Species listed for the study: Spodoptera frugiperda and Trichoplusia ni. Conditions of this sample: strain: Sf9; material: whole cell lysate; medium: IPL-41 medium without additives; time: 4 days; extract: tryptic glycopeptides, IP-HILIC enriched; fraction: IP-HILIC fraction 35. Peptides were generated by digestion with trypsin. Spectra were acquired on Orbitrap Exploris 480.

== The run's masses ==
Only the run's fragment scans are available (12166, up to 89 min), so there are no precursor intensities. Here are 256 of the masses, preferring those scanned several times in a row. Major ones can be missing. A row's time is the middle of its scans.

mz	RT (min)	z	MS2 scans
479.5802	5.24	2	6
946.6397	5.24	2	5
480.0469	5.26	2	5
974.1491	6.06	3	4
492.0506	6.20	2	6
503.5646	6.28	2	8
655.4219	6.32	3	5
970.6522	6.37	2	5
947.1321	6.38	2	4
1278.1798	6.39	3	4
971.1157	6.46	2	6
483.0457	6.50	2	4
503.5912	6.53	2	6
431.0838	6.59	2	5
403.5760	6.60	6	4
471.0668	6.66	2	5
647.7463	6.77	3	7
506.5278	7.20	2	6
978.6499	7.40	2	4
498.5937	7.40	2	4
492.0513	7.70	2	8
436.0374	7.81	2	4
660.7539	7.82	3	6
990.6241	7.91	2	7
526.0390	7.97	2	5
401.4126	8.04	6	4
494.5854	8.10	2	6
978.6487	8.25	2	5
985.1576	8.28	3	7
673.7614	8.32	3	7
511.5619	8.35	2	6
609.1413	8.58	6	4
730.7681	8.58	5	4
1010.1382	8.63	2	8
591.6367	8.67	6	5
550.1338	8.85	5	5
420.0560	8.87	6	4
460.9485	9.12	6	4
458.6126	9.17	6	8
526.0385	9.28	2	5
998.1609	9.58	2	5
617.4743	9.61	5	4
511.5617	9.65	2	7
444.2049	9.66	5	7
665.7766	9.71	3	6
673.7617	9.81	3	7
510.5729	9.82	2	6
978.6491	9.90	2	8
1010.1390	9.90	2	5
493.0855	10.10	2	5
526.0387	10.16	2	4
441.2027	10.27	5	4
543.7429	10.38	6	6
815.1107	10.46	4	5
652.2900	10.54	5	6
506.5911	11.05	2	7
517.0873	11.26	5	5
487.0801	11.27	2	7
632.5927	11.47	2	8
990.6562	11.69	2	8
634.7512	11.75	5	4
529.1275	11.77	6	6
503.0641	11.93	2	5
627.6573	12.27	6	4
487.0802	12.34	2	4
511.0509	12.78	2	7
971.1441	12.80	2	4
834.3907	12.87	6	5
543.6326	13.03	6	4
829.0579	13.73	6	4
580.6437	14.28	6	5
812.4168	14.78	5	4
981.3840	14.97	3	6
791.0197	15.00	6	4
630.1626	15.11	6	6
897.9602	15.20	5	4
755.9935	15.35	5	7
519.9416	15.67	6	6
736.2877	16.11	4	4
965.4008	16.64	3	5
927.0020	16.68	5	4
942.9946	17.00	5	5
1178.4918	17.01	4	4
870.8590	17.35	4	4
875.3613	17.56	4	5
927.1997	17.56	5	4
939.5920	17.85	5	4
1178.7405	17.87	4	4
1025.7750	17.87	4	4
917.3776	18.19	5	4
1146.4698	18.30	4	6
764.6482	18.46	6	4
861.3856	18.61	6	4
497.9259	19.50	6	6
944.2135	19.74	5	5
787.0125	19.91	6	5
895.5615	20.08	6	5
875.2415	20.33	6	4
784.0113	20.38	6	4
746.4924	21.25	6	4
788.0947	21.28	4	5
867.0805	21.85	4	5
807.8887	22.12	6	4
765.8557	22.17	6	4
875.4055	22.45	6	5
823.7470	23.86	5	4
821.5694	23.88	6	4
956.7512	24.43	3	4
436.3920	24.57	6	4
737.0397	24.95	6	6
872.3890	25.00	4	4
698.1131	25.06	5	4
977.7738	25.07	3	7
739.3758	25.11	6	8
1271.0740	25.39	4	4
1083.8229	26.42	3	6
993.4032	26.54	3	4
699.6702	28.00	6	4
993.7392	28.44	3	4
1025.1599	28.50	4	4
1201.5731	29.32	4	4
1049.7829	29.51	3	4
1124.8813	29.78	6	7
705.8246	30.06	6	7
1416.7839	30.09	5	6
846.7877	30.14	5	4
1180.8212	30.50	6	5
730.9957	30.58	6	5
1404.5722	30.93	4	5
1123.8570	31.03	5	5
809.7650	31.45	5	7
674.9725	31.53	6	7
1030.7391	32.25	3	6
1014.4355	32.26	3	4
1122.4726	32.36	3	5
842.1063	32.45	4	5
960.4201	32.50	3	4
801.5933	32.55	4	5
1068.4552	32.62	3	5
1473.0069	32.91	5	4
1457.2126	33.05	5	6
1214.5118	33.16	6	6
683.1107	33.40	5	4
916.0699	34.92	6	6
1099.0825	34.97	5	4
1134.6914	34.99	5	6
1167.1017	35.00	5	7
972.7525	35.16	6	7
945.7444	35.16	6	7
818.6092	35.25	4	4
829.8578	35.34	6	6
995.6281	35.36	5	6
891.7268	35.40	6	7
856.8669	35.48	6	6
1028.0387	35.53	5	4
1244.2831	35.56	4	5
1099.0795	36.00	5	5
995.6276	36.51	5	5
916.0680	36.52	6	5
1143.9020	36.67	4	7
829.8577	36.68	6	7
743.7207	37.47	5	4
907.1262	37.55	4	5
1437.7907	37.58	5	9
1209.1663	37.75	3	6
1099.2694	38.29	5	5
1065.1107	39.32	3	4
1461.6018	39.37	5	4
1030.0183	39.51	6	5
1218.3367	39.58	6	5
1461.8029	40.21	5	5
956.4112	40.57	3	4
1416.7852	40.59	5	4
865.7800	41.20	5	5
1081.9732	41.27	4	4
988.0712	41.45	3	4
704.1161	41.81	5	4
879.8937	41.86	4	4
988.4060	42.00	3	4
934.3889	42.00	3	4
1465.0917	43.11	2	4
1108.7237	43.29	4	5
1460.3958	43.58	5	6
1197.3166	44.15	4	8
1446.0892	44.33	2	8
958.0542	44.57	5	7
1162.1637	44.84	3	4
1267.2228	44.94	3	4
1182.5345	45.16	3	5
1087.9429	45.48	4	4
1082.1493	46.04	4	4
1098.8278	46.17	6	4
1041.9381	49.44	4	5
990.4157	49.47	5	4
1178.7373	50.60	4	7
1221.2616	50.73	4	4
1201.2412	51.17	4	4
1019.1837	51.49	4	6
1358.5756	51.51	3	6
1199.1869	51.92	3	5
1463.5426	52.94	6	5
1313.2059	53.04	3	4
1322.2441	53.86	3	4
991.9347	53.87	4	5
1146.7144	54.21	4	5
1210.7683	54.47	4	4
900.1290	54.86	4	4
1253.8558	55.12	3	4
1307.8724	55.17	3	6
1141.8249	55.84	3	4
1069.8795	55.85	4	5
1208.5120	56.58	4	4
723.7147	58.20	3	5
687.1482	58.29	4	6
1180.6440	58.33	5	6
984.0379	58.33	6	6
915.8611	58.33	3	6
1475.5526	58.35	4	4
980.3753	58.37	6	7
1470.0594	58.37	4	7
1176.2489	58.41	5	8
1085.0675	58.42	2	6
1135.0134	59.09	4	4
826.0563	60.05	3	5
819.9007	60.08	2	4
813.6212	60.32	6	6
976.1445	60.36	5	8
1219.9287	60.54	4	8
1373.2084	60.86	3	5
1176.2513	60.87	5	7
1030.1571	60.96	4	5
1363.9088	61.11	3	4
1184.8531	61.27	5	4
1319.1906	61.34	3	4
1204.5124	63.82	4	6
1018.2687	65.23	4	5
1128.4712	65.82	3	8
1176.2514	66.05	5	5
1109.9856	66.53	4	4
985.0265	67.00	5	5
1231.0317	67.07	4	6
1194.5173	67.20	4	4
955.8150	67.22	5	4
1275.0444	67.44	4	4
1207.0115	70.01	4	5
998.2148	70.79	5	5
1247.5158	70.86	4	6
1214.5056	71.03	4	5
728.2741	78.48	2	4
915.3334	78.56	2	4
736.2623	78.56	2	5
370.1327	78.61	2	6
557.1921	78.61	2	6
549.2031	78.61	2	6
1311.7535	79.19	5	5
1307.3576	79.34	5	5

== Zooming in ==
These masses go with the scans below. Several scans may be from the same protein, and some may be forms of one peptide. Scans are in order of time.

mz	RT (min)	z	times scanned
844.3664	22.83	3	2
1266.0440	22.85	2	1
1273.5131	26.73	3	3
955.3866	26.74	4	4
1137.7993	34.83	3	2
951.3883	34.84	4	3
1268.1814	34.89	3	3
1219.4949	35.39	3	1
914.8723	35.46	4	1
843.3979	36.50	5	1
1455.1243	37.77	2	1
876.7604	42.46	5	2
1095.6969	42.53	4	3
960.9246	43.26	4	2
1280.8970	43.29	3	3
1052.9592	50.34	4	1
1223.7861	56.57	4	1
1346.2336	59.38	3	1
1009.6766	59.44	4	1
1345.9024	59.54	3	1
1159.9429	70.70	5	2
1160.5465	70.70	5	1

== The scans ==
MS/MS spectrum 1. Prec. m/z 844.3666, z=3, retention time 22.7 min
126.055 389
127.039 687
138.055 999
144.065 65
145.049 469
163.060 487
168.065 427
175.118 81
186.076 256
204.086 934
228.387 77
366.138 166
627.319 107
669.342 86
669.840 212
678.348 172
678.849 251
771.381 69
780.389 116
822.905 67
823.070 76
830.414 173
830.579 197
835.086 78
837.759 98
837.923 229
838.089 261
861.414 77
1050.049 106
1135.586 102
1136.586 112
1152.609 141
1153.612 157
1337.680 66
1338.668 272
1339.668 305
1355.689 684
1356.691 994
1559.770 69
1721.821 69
Candidate peptides:
- QGIN[+1378.4757]ISEVHR - good
Annotated peaks:
138.055,ox HexNAc fragment
1356.691,Y1 13C
204.086,ox HexNAc
1355.689,Y1
168.065,ox HexNAc-2H2O
186.076,ox HexNAc-H2O
678.849,Y1^2 13C
678.348,Y1^2
366.138,ox HexHexNAc
1153.612,Y0 13C
1152.609,Y0
627.319,y5
175.118,y1
144.065,ox HexNAc fragment

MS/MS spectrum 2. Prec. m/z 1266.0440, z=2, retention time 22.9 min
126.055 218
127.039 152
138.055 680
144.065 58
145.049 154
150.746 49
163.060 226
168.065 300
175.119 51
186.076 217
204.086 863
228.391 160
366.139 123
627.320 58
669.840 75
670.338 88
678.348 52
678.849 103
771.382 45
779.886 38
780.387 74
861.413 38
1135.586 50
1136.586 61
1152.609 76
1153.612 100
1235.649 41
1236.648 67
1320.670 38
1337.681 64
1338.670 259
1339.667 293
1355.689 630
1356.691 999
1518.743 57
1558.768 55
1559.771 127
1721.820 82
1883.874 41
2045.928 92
Candidate peptides:
- QGINISEVHR plus an N-glycan near 1378 Da; its composition is open - good
Annotated peaks:
1356.691,Y1 13C
204.086,ox HexNAc
138.055,ox HexNAc fragment
1355.689,Y1
168.065,ox HexNAc-2H2O
186.076,ox HexNAc-H2O
366.139,ox HexHexNAc
1153.612,Y0 13C
1152.609,Y0
627.320,y5
144.065,ox HexNAc fragment
1558.768,Y2
678.348,Y1^2
175.119,y1
779.886,Y2^2

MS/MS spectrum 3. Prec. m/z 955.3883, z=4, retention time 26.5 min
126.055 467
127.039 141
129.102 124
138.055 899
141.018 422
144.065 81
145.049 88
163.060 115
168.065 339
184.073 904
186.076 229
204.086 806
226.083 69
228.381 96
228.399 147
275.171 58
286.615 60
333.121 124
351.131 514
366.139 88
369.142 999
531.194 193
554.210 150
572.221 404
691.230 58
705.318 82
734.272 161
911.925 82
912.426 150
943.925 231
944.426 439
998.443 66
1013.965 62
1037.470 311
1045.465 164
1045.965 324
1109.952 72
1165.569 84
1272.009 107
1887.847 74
Candidate peptides:
- NM[+15.9949]TEMVKPC[+57.0215]FSAAEQK with an N-glycan of about 1931 Da, composition not settled, taking the precursor as the M+1 isotope peak - good
Annotated peaks:
138.055,ox HexNAc fragment
204.086,ox HexNAc
944.426,Y0^2 13C
168.065,ox HexNAc-2H2O
1045.965,Y1^2 13C
1037.470,y9
943.925,Y0^2
186.076,ox HexNAc-H2O
1045.465,Y1^2
129.102,y1-H2O
366.139,ox HexHexNAc
1165.569,y10
144.065,ox HexNAc fragment
275.171,y2

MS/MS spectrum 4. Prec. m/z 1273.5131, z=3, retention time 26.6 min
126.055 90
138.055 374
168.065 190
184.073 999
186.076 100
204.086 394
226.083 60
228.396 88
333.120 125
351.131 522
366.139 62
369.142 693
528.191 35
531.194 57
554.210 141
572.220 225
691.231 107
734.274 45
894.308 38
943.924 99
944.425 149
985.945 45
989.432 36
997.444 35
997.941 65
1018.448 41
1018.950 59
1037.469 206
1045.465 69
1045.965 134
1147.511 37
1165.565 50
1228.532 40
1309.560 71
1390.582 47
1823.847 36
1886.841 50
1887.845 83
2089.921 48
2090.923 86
Candidate peptides: not identified

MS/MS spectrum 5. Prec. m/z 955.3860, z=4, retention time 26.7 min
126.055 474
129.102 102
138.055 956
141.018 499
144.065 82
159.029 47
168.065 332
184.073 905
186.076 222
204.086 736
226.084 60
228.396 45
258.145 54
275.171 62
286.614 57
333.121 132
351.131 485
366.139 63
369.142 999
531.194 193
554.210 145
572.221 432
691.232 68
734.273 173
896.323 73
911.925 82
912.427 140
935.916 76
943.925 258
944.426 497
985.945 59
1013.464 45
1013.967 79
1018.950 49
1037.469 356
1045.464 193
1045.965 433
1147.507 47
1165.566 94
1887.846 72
Candidate peptides:
- NM[+15.9949]TEMVKPC[+57.0215]FSAAEQK carrying about 1931 Da of N-glycan of unsettled composition, taking the precursor as the M+1 isotope peak - good
Annotated peaks:
138.055,ox HexNAc fragment
204.086,ox HexNAc
944.426,Y0^2 13C
1045.965,Y1^2 13C
1037.469,y9
168.065,ox HexNAc-2H2O
943.925,Y0^2
186.076,ox HexNAc-H2O
1045.464,Y1^2
129.102,y1-H2O
1165.566,y10
144.065,ox HexNAc fragment
366.139,ox HexHexNAc
275.171,y2
258.145,y2-NH3

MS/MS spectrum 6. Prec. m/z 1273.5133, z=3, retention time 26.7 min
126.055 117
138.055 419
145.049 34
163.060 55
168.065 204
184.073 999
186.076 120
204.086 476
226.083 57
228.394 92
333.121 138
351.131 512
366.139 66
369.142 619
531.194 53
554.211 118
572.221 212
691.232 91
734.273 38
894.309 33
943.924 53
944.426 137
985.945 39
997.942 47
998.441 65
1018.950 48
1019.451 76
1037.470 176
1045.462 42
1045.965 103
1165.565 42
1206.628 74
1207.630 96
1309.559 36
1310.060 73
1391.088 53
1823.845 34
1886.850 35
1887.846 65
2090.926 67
Candidate peptides: unknown

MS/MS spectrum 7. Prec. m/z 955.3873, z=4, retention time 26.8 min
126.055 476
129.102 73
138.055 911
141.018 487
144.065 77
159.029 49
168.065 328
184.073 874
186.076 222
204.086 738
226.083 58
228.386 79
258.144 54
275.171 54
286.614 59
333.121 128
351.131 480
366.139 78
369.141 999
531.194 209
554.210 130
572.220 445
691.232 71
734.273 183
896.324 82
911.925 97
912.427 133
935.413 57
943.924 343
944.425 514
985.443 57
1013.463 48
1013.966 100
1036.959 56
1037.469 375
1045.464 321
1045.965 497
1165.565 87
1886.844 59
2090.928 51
Candidate peptides:
- N[+1930.6923]MTEM[+15.9949]VKPC[+57.0215]FSAAEQK at M+1 - good
Annotated peaks:
138.055,ox HexNAc fragment
204.086,ox HexNAc
944.425,Y0^2 13C
1045.965,Y1^2 13C
1037.469,y9
943.924,Y0^2
168.065,ox HexNAc-2H2O
1045.464,Y1^2
186.076,ox HexNAc-H2O
1165.565,y10
366.139,ox HexHexNAc
144.065,ox HexNAc fragment
129.102,y1-H2O
1886.844,Y0
275.171,y2
258.144,y2-NH3

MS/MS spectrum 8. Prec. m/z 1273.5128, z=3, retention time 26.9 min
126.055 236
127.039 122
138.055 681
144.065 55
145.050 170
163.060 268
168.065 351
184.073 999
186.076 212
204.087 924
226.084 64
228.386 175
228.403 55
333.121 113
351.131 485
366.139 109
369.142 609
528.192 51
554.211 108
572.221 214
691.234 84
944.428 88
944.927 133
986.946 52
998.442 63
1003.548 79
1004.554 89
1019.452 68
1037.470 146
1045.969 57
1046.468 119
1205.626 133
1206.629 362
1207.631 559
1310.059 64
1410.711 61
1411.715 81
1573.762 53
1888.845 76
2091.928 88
Candidate peptides: none found

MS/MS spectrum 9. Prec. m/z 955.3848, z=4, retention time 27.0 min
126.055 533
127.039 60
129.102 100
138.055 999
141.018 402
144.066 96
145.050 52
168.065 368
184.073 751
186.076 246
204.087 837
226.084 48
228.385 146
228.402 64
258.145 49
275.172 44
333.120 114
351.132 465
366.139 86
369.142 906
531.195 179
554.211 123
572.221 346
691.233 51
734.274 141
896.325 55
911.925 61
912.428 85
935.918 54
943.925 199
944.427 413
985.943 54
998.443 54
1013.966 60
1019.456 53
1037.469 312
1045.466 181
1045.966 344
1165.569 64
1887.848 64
Candidate peptides:
- NMTEM[+15.9949]VKPC[+57.0215]FSAAEQK with an N-glycan of about 1931 Da, composition not settled, taking the precursor as the M+1 isotope peak - good
Annotated peaks:
138.055,ox HexNAc fragment
204.087,ox HexNAc
944.427,Y0^2 13C
168.065,ox HexNAc-2H2O
1045.966,Y1^2 13C
1037.469,y9
186.076,ox HexNAc-H2O
943.925,Y0^2
1045.466,Y1^2
129.102,y1-H2O
144.066,ox HexNAc fragment
366.139,ox HexHexNAc
1165.569,y10
1019.456,y9-H2O
258.145,y2-NH3
275.172,y2

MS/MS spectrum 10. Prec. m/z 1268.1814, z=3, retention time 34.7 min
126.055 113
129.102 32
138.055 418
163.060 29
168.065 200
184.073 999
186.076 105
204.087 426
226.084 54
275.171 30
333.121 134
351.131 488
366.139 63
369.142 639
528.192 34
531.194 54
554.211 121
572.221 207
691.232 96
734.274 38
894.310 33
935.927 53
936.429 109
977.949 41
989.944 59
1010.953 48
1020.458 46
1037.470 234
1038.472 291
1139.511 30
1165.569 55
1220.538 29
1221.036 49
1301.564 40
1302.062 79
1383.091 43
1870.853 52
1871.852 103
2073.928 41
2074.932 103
Candidate peptides:
- NMTEMVKPC[+57.0215]FSAAEQK carrying about 1931 Da of N-glycan of unsettled composition, taking the precursor as the M+1 isotope peak - good
Annotated peaks:
204.087,ox HexNAc
138.055,ox HexNAc fragment
1038.472,y9 13C
1037.470,y9
168.065,ox HexNAc-2H2O
936.429,Y0^2 13C
186.076,ox HexNAc-H2O
1871.852,Y0 13C
366.139,ox HexHexNAc
1165.569,y10
935.927,Y0^2
1870.853,Y0
1020.458,y9-NH3
2073.928,Y1
528.192,ox Hex2HexNAc
129.102,y1-H2O
275.171,y2
1220.538,b10-H2O

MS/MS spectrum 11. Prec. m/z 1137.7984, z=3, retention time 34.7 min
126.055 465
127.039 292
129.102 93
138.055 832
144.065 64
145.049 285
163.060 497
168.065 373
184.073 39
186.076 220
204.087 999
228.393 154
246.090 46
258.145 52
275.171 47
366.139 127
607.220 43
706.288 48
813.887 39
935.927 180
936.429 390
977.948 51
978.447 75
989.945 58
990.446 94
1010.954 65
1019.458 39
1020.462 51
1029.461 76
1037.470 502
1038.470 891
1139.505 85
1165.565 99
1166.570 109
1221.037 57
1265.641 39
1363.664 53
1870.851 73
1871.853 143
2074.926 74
Candidate peptides: not identified

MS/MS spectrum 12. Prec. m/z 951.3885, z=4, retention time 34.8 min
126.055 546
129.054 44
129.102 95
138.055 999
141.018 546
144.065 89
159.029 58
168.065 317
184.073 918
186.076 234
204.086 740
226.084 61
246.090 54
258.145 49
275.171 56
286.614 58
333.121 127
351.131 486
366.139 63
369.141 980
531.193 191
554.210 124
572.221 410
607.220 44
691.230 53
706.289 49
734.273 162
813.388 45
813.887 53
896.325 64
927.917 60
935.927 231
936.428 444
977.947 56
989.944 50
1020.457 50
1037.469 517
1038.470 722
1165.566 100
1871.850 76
Candidate peptides: no reliable match

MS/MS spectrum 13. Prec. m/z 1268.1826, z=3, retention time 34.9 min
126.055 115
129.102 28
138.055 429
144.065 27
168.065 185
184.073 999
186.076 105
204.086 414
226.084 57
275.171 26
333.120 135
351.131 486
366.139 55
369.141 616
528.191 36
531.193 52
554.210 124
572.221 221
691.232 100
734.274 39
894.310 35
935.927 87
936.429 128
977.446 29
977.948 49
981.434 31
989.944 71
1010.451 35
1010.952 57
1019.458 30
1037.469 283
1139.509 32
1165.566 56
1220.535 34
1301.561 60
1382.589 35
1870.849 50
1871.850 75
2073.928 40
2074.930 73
Candidate peptides:
- NMTEMVKPC[+57.0215]FSAAEQK plus an N-glycan near 1931 Da; its composition is open, taking the precursor as the M+1 isotope peak - good
Annotated peaks:
138.055,ox HexNAc fragment
204.086,ox HexNAc
1037.469,y9
168.065,ox HexNAc-2H2O
936.429,Y0^2 13C
186.076,ox HexNAc-H2O
935.927,Y0^2
1871.850,Y0 13C
2074.930,Y1 13C
1165.566,y10
366.139,ox HexHexNAc
1870.849,Y0
2073.928,Y1
528.191,ox Hex2HexNAc
1220.535,b10-H2O
1019.458,y9-H2O
129.102,y1-H2O
144.065,ox HexNAc fragment
275.171,y2

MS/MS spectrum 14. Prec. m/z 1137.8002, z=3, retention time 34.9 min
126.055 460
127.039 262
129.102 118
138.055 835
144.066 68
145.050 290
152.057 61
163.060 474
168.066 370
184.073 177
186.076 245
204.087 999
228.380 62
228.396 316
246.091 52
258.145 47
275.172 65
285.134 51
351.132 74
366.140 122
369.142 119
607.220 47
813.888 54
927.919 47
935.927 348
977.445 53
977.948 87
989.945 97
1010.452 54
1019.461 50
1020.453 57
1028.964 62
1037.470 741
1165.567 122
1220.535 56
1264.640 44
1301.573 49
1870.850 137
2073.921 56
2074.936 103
Candidate peptides:
- N[+1540.5285]MTEMVKPC[+57.0215]FSAAEQK - good
Annotated peaks:
204.087,ox HexNAc
138.055,ox HexNAc fragment
1037.470,y9
168.066,ox HexNAc-2H2O
935.927,Y0^2
186.076,ox HexNAc-H2O
1870.850,Y0
366.140,ox HexHexNAc
1165.567,y10
129.102,y1-H2O
2074.936,Y1 13C
144.066,ox HexNAc fragment
275.172,y2
1020.453,y9-NH3
1220.535,b10-H2O
2073.921,Y1
246.091,b2
1019.461,y9-H2O
258.145,y2-NH3
607.220,b5
1264.640,y11

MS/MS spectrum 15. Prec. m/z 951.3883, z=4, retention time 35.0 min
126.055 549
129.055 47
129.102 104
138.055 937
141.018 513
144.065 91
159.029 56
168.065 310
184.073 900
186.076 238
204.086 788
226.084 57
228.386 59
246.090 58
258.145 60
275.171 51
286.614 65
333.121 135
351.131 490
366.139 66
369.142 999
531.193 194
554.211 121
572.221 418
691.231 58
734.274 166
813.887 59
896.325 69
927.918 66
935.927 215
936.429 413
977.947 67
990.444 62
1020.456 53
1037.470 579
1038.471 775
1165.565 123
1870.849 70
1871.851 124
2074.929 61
Candidate peptides: no peptide assigned

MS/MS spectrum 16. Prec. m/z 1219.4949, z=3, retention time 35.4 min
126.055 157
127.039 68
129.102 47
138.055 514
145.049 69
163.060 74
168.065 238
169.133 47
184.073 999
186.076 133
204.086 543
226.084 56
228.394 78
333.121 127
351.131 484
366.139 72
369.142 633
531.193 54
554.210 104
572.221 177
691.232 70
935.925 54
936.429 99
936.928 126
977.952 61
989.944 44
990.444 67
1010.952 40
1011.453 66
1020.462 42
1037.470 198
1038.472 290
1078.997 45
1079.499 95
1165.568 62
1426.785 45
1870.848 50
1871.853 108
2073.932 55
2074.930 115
Candidate peptides: not identified

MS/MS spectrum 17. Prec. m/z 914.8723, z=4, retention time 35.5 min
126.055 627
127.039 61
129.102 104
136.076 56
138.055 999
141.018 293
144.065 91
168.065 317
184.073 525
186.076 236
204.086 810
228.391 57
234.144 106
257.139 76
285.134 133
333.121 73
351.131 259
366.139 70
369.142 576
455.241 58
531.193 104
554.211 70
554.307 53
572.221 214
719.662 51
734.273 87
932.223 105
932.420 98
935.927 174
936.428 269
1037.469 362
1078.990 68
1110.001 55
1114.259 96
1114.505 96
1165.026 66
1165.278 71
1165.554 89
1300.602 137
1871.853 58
Candidate peptides: unassigned

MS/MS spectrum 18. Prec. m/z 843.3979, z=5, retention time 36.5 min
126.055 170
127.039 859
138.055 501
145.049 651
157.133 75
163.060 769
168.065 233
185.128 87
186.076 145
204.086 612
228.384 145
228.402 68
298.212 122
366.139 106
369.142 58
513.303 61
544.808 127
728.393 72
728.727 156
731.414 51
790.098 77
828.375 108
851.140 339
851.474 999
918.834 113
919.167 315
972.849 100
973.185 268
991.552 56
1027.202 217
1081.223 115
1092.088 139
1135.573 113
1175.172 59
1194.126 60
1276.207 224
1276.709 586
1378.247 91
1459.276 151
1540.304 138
Candidate peptides: unassigned

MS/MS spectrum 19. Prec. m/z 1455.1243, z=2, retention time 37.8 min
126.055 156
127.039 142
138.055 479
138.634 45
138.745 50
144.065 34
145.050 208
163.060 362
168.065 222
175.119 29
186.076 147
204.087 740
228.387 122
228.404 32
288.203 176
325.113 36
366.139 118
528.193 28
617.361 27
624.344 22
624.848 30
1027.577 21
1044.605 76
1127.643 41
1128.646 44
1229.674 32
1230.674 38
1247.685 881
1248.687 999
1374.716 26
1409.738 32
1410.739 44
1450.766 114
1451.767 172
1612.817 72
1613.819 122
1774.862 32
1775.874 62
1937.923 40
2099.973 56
Candidate peptides:
- VTN[+1864.6342]LTLDLR - good
Annotated peaks:
1248.687,Y1 13C
1247.685,Y1
204.087,ox HexNAc
138.055,ox HexNAc fragment
168.065,ox HexNAc-2H2O
288.203,y2
1451.767,Y2 13C
186.076,ox HexNAc-H2O
1613.819,Y3 13C
366.139,ox HexHexNAc
1450.766,Y2
1044.605,Y0
1612.817,Y3
1775.874,Y4 13C
144.065,ox HexNAc fragment
1774.862,Y4
624.848,Y1^2 13C
175.119,y1
528.193,ox Hex2HexNAc
617.361,y5
624.344,Y1^2

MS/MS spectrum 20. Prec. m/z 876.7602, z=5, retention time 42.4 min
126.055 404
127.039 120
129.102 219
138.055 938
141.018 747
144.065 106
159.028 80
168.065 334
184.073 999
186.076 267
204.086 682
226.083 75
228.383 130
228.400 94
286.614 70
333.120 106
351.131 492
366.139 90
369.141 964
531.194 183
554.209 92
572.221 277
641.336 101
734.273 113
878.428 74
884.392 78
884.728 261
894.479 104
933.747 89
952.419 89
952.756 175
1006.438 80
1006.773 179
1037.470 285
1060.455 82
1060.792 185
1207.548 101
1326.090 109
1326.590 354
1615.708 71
Candidate peptides: unidentified

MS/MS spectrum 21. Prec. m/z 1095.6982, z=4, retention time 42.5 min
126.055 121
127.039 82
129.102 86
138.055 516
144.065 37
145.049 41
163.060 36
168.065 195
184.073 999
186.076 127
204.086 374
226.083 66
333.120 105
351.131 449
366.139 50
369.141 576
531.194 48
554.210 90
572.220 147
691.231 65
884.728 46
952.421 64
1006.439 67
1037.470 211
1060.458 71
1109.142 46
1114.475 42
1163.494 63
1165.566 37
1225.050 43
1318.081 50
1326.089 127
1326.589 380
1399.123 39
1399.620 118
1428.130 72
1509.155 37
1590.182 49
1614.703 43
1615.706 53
Candidate peptides: unidentified

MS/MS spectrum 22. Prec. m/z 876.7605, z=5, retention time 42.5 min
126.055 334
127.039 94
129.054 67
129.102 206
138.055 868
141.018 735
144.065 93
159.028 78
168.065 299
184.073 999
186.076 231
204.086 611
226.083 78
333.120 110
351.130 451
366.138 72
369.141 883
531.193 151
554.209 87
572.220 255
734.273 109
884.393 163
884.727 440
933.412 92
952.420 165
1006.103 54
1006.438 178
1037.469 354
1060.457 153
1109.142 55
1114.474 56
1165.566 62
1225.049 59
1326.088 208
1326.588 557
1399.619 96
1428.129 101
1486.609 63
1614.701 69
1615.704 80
Candidate peptides: unknown

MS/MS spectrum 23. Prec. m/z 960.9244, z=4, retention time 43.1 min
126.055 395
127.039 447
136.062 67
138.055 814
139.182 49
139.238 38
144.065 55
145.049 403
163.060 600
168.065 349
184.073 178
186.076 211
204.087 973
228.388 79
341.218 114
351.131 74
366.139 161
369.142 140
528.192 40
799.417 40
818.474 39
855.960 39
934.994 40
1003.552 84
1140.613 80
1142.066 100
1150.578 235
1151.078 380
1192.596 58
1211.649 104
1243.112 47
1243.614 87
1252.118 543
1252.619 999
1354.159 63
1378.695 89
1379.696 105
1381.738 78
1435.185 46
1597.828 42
Candidate peptides:
- STEN[+1540.5285]GTLTDAVAHNAGSLTITAR - good
Annotated peaks:
1252.619,Y1^2 13C
204.087,ox HexNAc
138.055,ox HexNAc fragment
1252.118,Y1^2
1151.078,Y0^2 13C
168.065,ox HexNAc-2H2O
1150.578,Y0^2
186.076,ox HexNAc-H2O
366.139,ox HexHexNAc
1211.649,y12
1003.552,y10
1140.613,y11
144.065,ox HexNAc fragment
1597.828,y16
799.417,y16^2
528.192,ox Hex2HexNAc
934.994,y19^2
818.474,y8
855.960,y17^2

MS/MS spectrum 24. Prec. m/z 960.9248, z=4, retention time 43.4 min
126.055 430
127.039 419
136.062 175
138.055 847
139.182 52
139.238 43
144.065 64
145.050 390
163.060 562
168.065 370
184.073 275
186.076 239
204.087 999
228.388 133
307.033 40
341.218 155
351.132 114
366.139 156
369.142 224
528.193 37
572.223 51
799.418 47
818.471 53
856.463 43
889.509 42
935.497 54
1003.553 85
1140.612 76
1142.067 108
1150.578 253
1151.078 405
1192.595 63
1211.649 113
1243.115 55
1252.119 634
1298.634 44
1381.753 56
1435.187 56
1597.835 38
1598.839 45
Candidate peptides:
- STEN[+1540.5285]GTLTDAVAHNAGSLTITAR - good
Annotated peaks:
204.087,ox HexNAc
138.055,ox HexNAc fragment
1252.119,Y1^2
1151.078,Y0^2 13C
168.065,ox HexNAc-2H2O
1150.578,Y0^2
186.076,ox HexNAc-H2O
366.139,ox HexHexNAc
1211.649,y12
1003.553,y10
1140.612,y11
144.065,ox HexNAc fragment
1381.753,y14
818.471,y8
799.418,y16^2
1598.839,y16 13C
889.509,y9
1597.835,y16
528.193,ox Hex2HexNAc

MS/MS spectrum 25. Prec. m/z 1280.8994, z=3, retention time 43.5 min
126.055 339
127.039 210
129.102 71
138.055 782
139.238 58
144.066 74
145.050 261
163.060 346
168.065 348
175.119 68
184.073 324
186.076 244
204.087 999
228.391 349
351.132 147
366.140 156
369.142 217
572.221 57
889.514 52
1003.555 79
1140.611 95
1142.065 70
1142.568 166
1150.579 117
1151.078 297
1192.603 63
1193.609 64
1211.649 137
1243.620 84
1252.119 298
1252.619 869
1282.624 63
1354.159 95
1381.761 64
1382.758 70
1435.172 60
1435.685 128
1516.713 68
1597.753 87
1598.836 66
Candidate peptides:
- STEN[+1540.5285]GTLTDAVAHNAGSLTITAR - good
Annotated peaks:
204.087,ox HexNAc
1252.619,Y1^2 13C
138.055,ox HexNAc fragment
168.065,ox HexNAc-2H2O
1252.119,Y1^2
1151.078,Y0^2 13C
186.076,ox HexNAc-H2O
366.140,ox HexHexNAc
1211.649,y12
1150.579,Y0^2
1140.611,y11
1003.555,y10
144.066,ox HexNAc fragment
1382.758,y14 13C
175.119,y1
1381.761,y14
889.514,y9

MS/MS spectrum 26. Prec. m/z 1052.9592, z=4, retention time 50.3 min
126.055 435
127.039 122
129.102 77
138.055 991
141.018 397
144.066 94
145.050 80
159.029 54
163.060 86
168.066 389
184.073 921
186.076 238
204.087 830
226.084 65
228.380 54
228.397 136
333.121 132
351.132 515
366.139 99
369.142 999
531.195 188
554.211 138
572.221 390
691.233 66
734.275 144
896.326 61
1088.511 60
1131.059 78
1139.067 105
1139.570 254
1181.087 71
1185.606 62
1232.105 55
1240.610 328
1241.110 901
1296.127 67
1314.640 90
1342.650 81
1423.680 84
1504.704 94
Candidate peptides: none found

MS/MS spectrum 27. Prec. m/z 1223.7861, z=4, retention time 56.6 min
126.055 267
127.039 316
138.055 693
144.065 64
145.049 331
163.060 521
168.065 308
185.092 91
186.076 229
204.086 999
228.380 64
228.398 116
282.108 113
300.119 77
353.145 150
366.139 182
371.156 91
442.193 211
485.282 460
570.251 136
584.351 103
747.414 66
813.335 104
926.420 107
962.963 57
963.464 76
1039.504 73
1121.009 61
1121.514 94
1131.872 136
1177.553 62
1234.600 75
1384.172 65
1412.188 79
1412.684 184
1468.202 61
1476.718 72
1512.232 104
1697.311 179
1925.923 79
Candidate peptides: unassigned

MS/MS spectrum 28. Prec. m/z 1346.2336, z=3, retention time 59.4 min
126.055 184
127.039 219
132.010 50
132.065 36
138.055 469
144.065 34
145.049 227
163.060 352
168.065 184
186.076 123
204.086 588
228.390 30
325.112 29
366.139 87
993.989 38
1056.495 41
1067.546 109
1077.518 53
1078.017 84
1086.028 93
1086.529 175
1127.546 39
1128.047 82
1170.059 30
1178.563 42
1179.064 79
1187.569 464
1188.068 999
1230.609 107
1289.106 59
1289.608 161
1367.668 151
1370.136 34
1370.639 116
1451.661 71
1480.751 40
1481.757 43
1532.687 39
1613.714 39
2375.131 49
Candidate peptides:
- AN[+1864.6342]GTEFAIHYGSGSLSGFLSR at M+1 - good
Annotated peaks:
1188.068,Y1^2 13C
204.086,ox HexNAc
138.055,ox HexNAc fragment
1187.569,Y1^2
168.065,ox HexNAc-2H2O
1086.529,Y0^2 13C
1289.608,Y2^2 13C
1367.668,y13
186.076,ox HexNAc-H2O
1370.639,Y3^2 13C
1067.546,y11
1230.609,y12
1086.028,Y0^2
366.139,ox HexHexNAc
1289.106,Y2^2
1481.757,y14 13C
1480.751,y14
144.065,ox HexNAc fragment
1370.136,Y3^2

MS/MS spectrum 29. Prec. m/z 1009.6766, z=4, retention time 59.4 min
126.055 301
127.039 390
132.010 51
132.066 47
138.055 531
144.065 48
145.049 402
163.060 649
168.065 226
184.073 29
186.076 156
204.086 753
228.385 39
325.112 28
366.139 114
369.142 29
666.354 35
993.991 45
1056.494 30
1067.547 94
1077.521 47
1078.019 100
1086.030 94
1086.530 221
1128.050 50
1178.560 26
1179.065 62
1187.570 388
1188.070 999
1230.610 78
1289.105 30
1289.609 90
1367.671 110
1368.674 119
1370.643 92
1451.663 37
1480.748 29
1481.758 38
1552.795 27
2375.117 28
Candidate peptides:
- AN[+1864.6342]GTEFAIHYGSGSLSGFLSR - good
Annotated peaks:
1188.070,Y1^2 13C
204.086,ox HexNAc
138.055,ox HexNAc fragment
1187.570,Y1^2
168.065,ox HexNAc-2H2O
1086.530,Y0^2 13C
186.076,ox HexNAc-H2O
1368.674,y13 13C
366.139,ox HexHexNAc
1367.671,y13
1086.030,Y0^2
1067.547,y11
1289.609,Y2^2 13C
1230.610,y12
144.065,ox HexNAc fragment
1481.758,y14 13C
666.354,y6
1289.105,Y2^2
1480.748,y14

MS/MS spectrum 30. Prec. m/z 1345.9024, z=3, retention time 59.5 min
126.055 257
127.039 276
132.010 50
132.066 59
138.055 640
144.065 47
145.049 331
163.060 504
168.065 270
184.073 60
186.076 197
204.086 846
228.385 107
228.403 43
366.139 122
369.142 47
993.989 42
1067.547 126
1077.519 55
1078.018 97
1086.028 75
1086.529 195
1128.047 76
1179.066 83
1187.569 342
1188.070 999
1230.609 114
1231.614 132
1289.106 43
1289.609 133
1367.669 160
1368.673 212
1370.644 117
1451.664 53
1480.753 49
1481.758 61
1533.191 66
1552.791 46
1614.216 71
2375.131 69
Candidate peptides:
- AN[+1864.6342]GTEFAIHYGSGSLSGFLSR - good
Annotated peaks:
204.086,ox HexNAc
138.055,ox HexNAc fragment
1187.569,Y1^2
168.065,ox HexNAc-2H2O
1368.673,y13 13C
186.076,ox HexNAc-H2O
1367.669,y13
1231.614,y12 13C
1067.547,y11
366.139,ox HexHexNAc
1230.609,y12
1086.028,Y0^2
1481.758,y14 13C
1480.753,y14
144.065,ox HexNAc fragment
1289.106,Y2^2

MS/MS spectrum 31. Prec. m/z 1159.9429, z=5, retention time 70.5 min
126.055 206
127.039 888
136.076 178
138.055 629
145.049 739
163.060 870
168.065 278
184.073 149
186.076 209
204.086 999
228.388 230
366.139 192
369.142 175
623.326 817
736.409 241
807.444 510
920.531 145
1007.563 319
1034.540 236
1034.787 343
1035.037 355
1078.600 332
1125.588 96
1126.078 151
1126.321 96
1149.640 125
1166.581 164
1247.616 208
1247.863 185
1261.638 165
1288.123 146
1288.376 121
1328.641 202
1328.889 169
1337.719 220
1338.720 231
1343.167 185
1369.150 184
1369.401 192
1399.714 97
Candidate peptides: no confident match

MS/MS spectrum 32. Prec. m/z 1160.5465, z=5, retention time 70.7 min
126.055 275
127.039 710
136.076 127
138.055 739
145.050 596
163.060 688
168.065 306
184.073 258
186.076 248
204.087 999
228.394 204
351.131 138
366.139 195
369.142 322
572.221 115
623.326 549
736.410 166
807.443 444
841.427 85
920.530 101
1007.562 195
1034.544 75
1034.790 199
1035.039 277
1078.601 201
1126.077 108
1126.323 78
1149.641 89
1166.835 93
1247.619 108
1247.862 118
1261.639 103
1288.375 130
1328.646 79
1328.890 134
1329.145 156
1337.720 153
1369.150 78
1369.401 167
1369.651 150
Candidate peptides: unassigned

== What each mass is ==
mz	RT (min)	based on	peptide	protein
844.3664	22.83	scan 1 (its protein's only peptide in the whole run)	QGIN[+1378.4757]ISEVHR	alpha-1,2-Mannosidase (A0A9R0CWH2) (rests on one peptide)
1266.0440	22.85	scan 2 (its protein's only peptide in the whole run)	QGINISEVHR plus an N-glycan near 1378 Da; its composition is open	alpha-1,2-Mannosidase (A0A9R0CWH2) (rests on one peptide)
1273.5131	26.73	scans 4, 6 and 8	unassigned	-
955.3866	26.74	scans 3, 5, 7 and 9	NM[+15.9949]TEMVKPC[+57.0215]FSAAEQK with an N-glycan of about 1931 Da, composition not settled, taking the precursor as the M+1 isotope peak	27 kDa hemolymph protein isoform X1 (A0A9R0ESY5)
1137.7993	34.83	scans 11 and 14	N[+1540.5285]MTEMVKPC[+57.0215]FSAAEQK	27 kDa hemolymph protein isoform X1 (A0A9R0ESY5)
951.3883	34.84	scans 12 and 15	unassigned	-
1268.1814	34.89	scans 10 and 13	NMTEMVKPC[+57.0215]FSAAEQK with an N-glycan of about 1931 Da, composition not settled, taking the precursor as the M+1 isotope peak	27 kDa hemolymph protein isoform X1 (A0A9R0ESY5)
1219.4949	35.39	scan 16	unassigned	-
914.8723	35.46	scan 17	unassigned	-
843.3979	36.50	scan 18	unassigned	-
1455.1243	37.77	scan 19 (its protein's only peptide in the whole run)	VTN[+1864.6342]LTLDLR	Chaoptin isoform X1 (A0A9R0EBE4) (rests on one peptide)
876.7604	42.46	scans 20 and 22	unassigned	-
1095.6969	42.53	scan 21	unassigned	-
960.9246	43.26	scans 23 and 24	STEN[+1540.5285]GTLTDAVAHNAGSLTITAR	Nuclear pore membrane glycoprotein 210 (A0A9R0ETW6)
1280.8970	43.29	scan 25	STEN[+1540.5285]GTLTDAVAHNAGSLTITAR	Nuclear pore membrane glycoprotein 210 (A0A9R0ETW6)
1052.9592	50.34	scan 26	unassigned	-
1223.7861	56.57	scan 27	unassigned	-
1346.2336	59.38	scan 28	AN[+1864.6342]GTEFAIHYGSGSLSGFLSR at M+1	Lysosomal aspartic protease isoform X1 (A0A9R0DE95)
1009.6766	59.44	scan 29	AN[+1864.6342]GTEFAIHYGSGSLSGFLSR	Lysosomal aspartic protease isoform X1 (A0A9R0DE95)
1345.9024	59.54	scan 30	AN[+1864.6342]GTEFAIHYGSGSLSGFLSR	Lysosomal aspartic protease isoform X1 (A0A9R0DE95)
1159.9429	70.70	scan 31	unassigned	-
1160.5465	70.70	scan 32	unassigned	-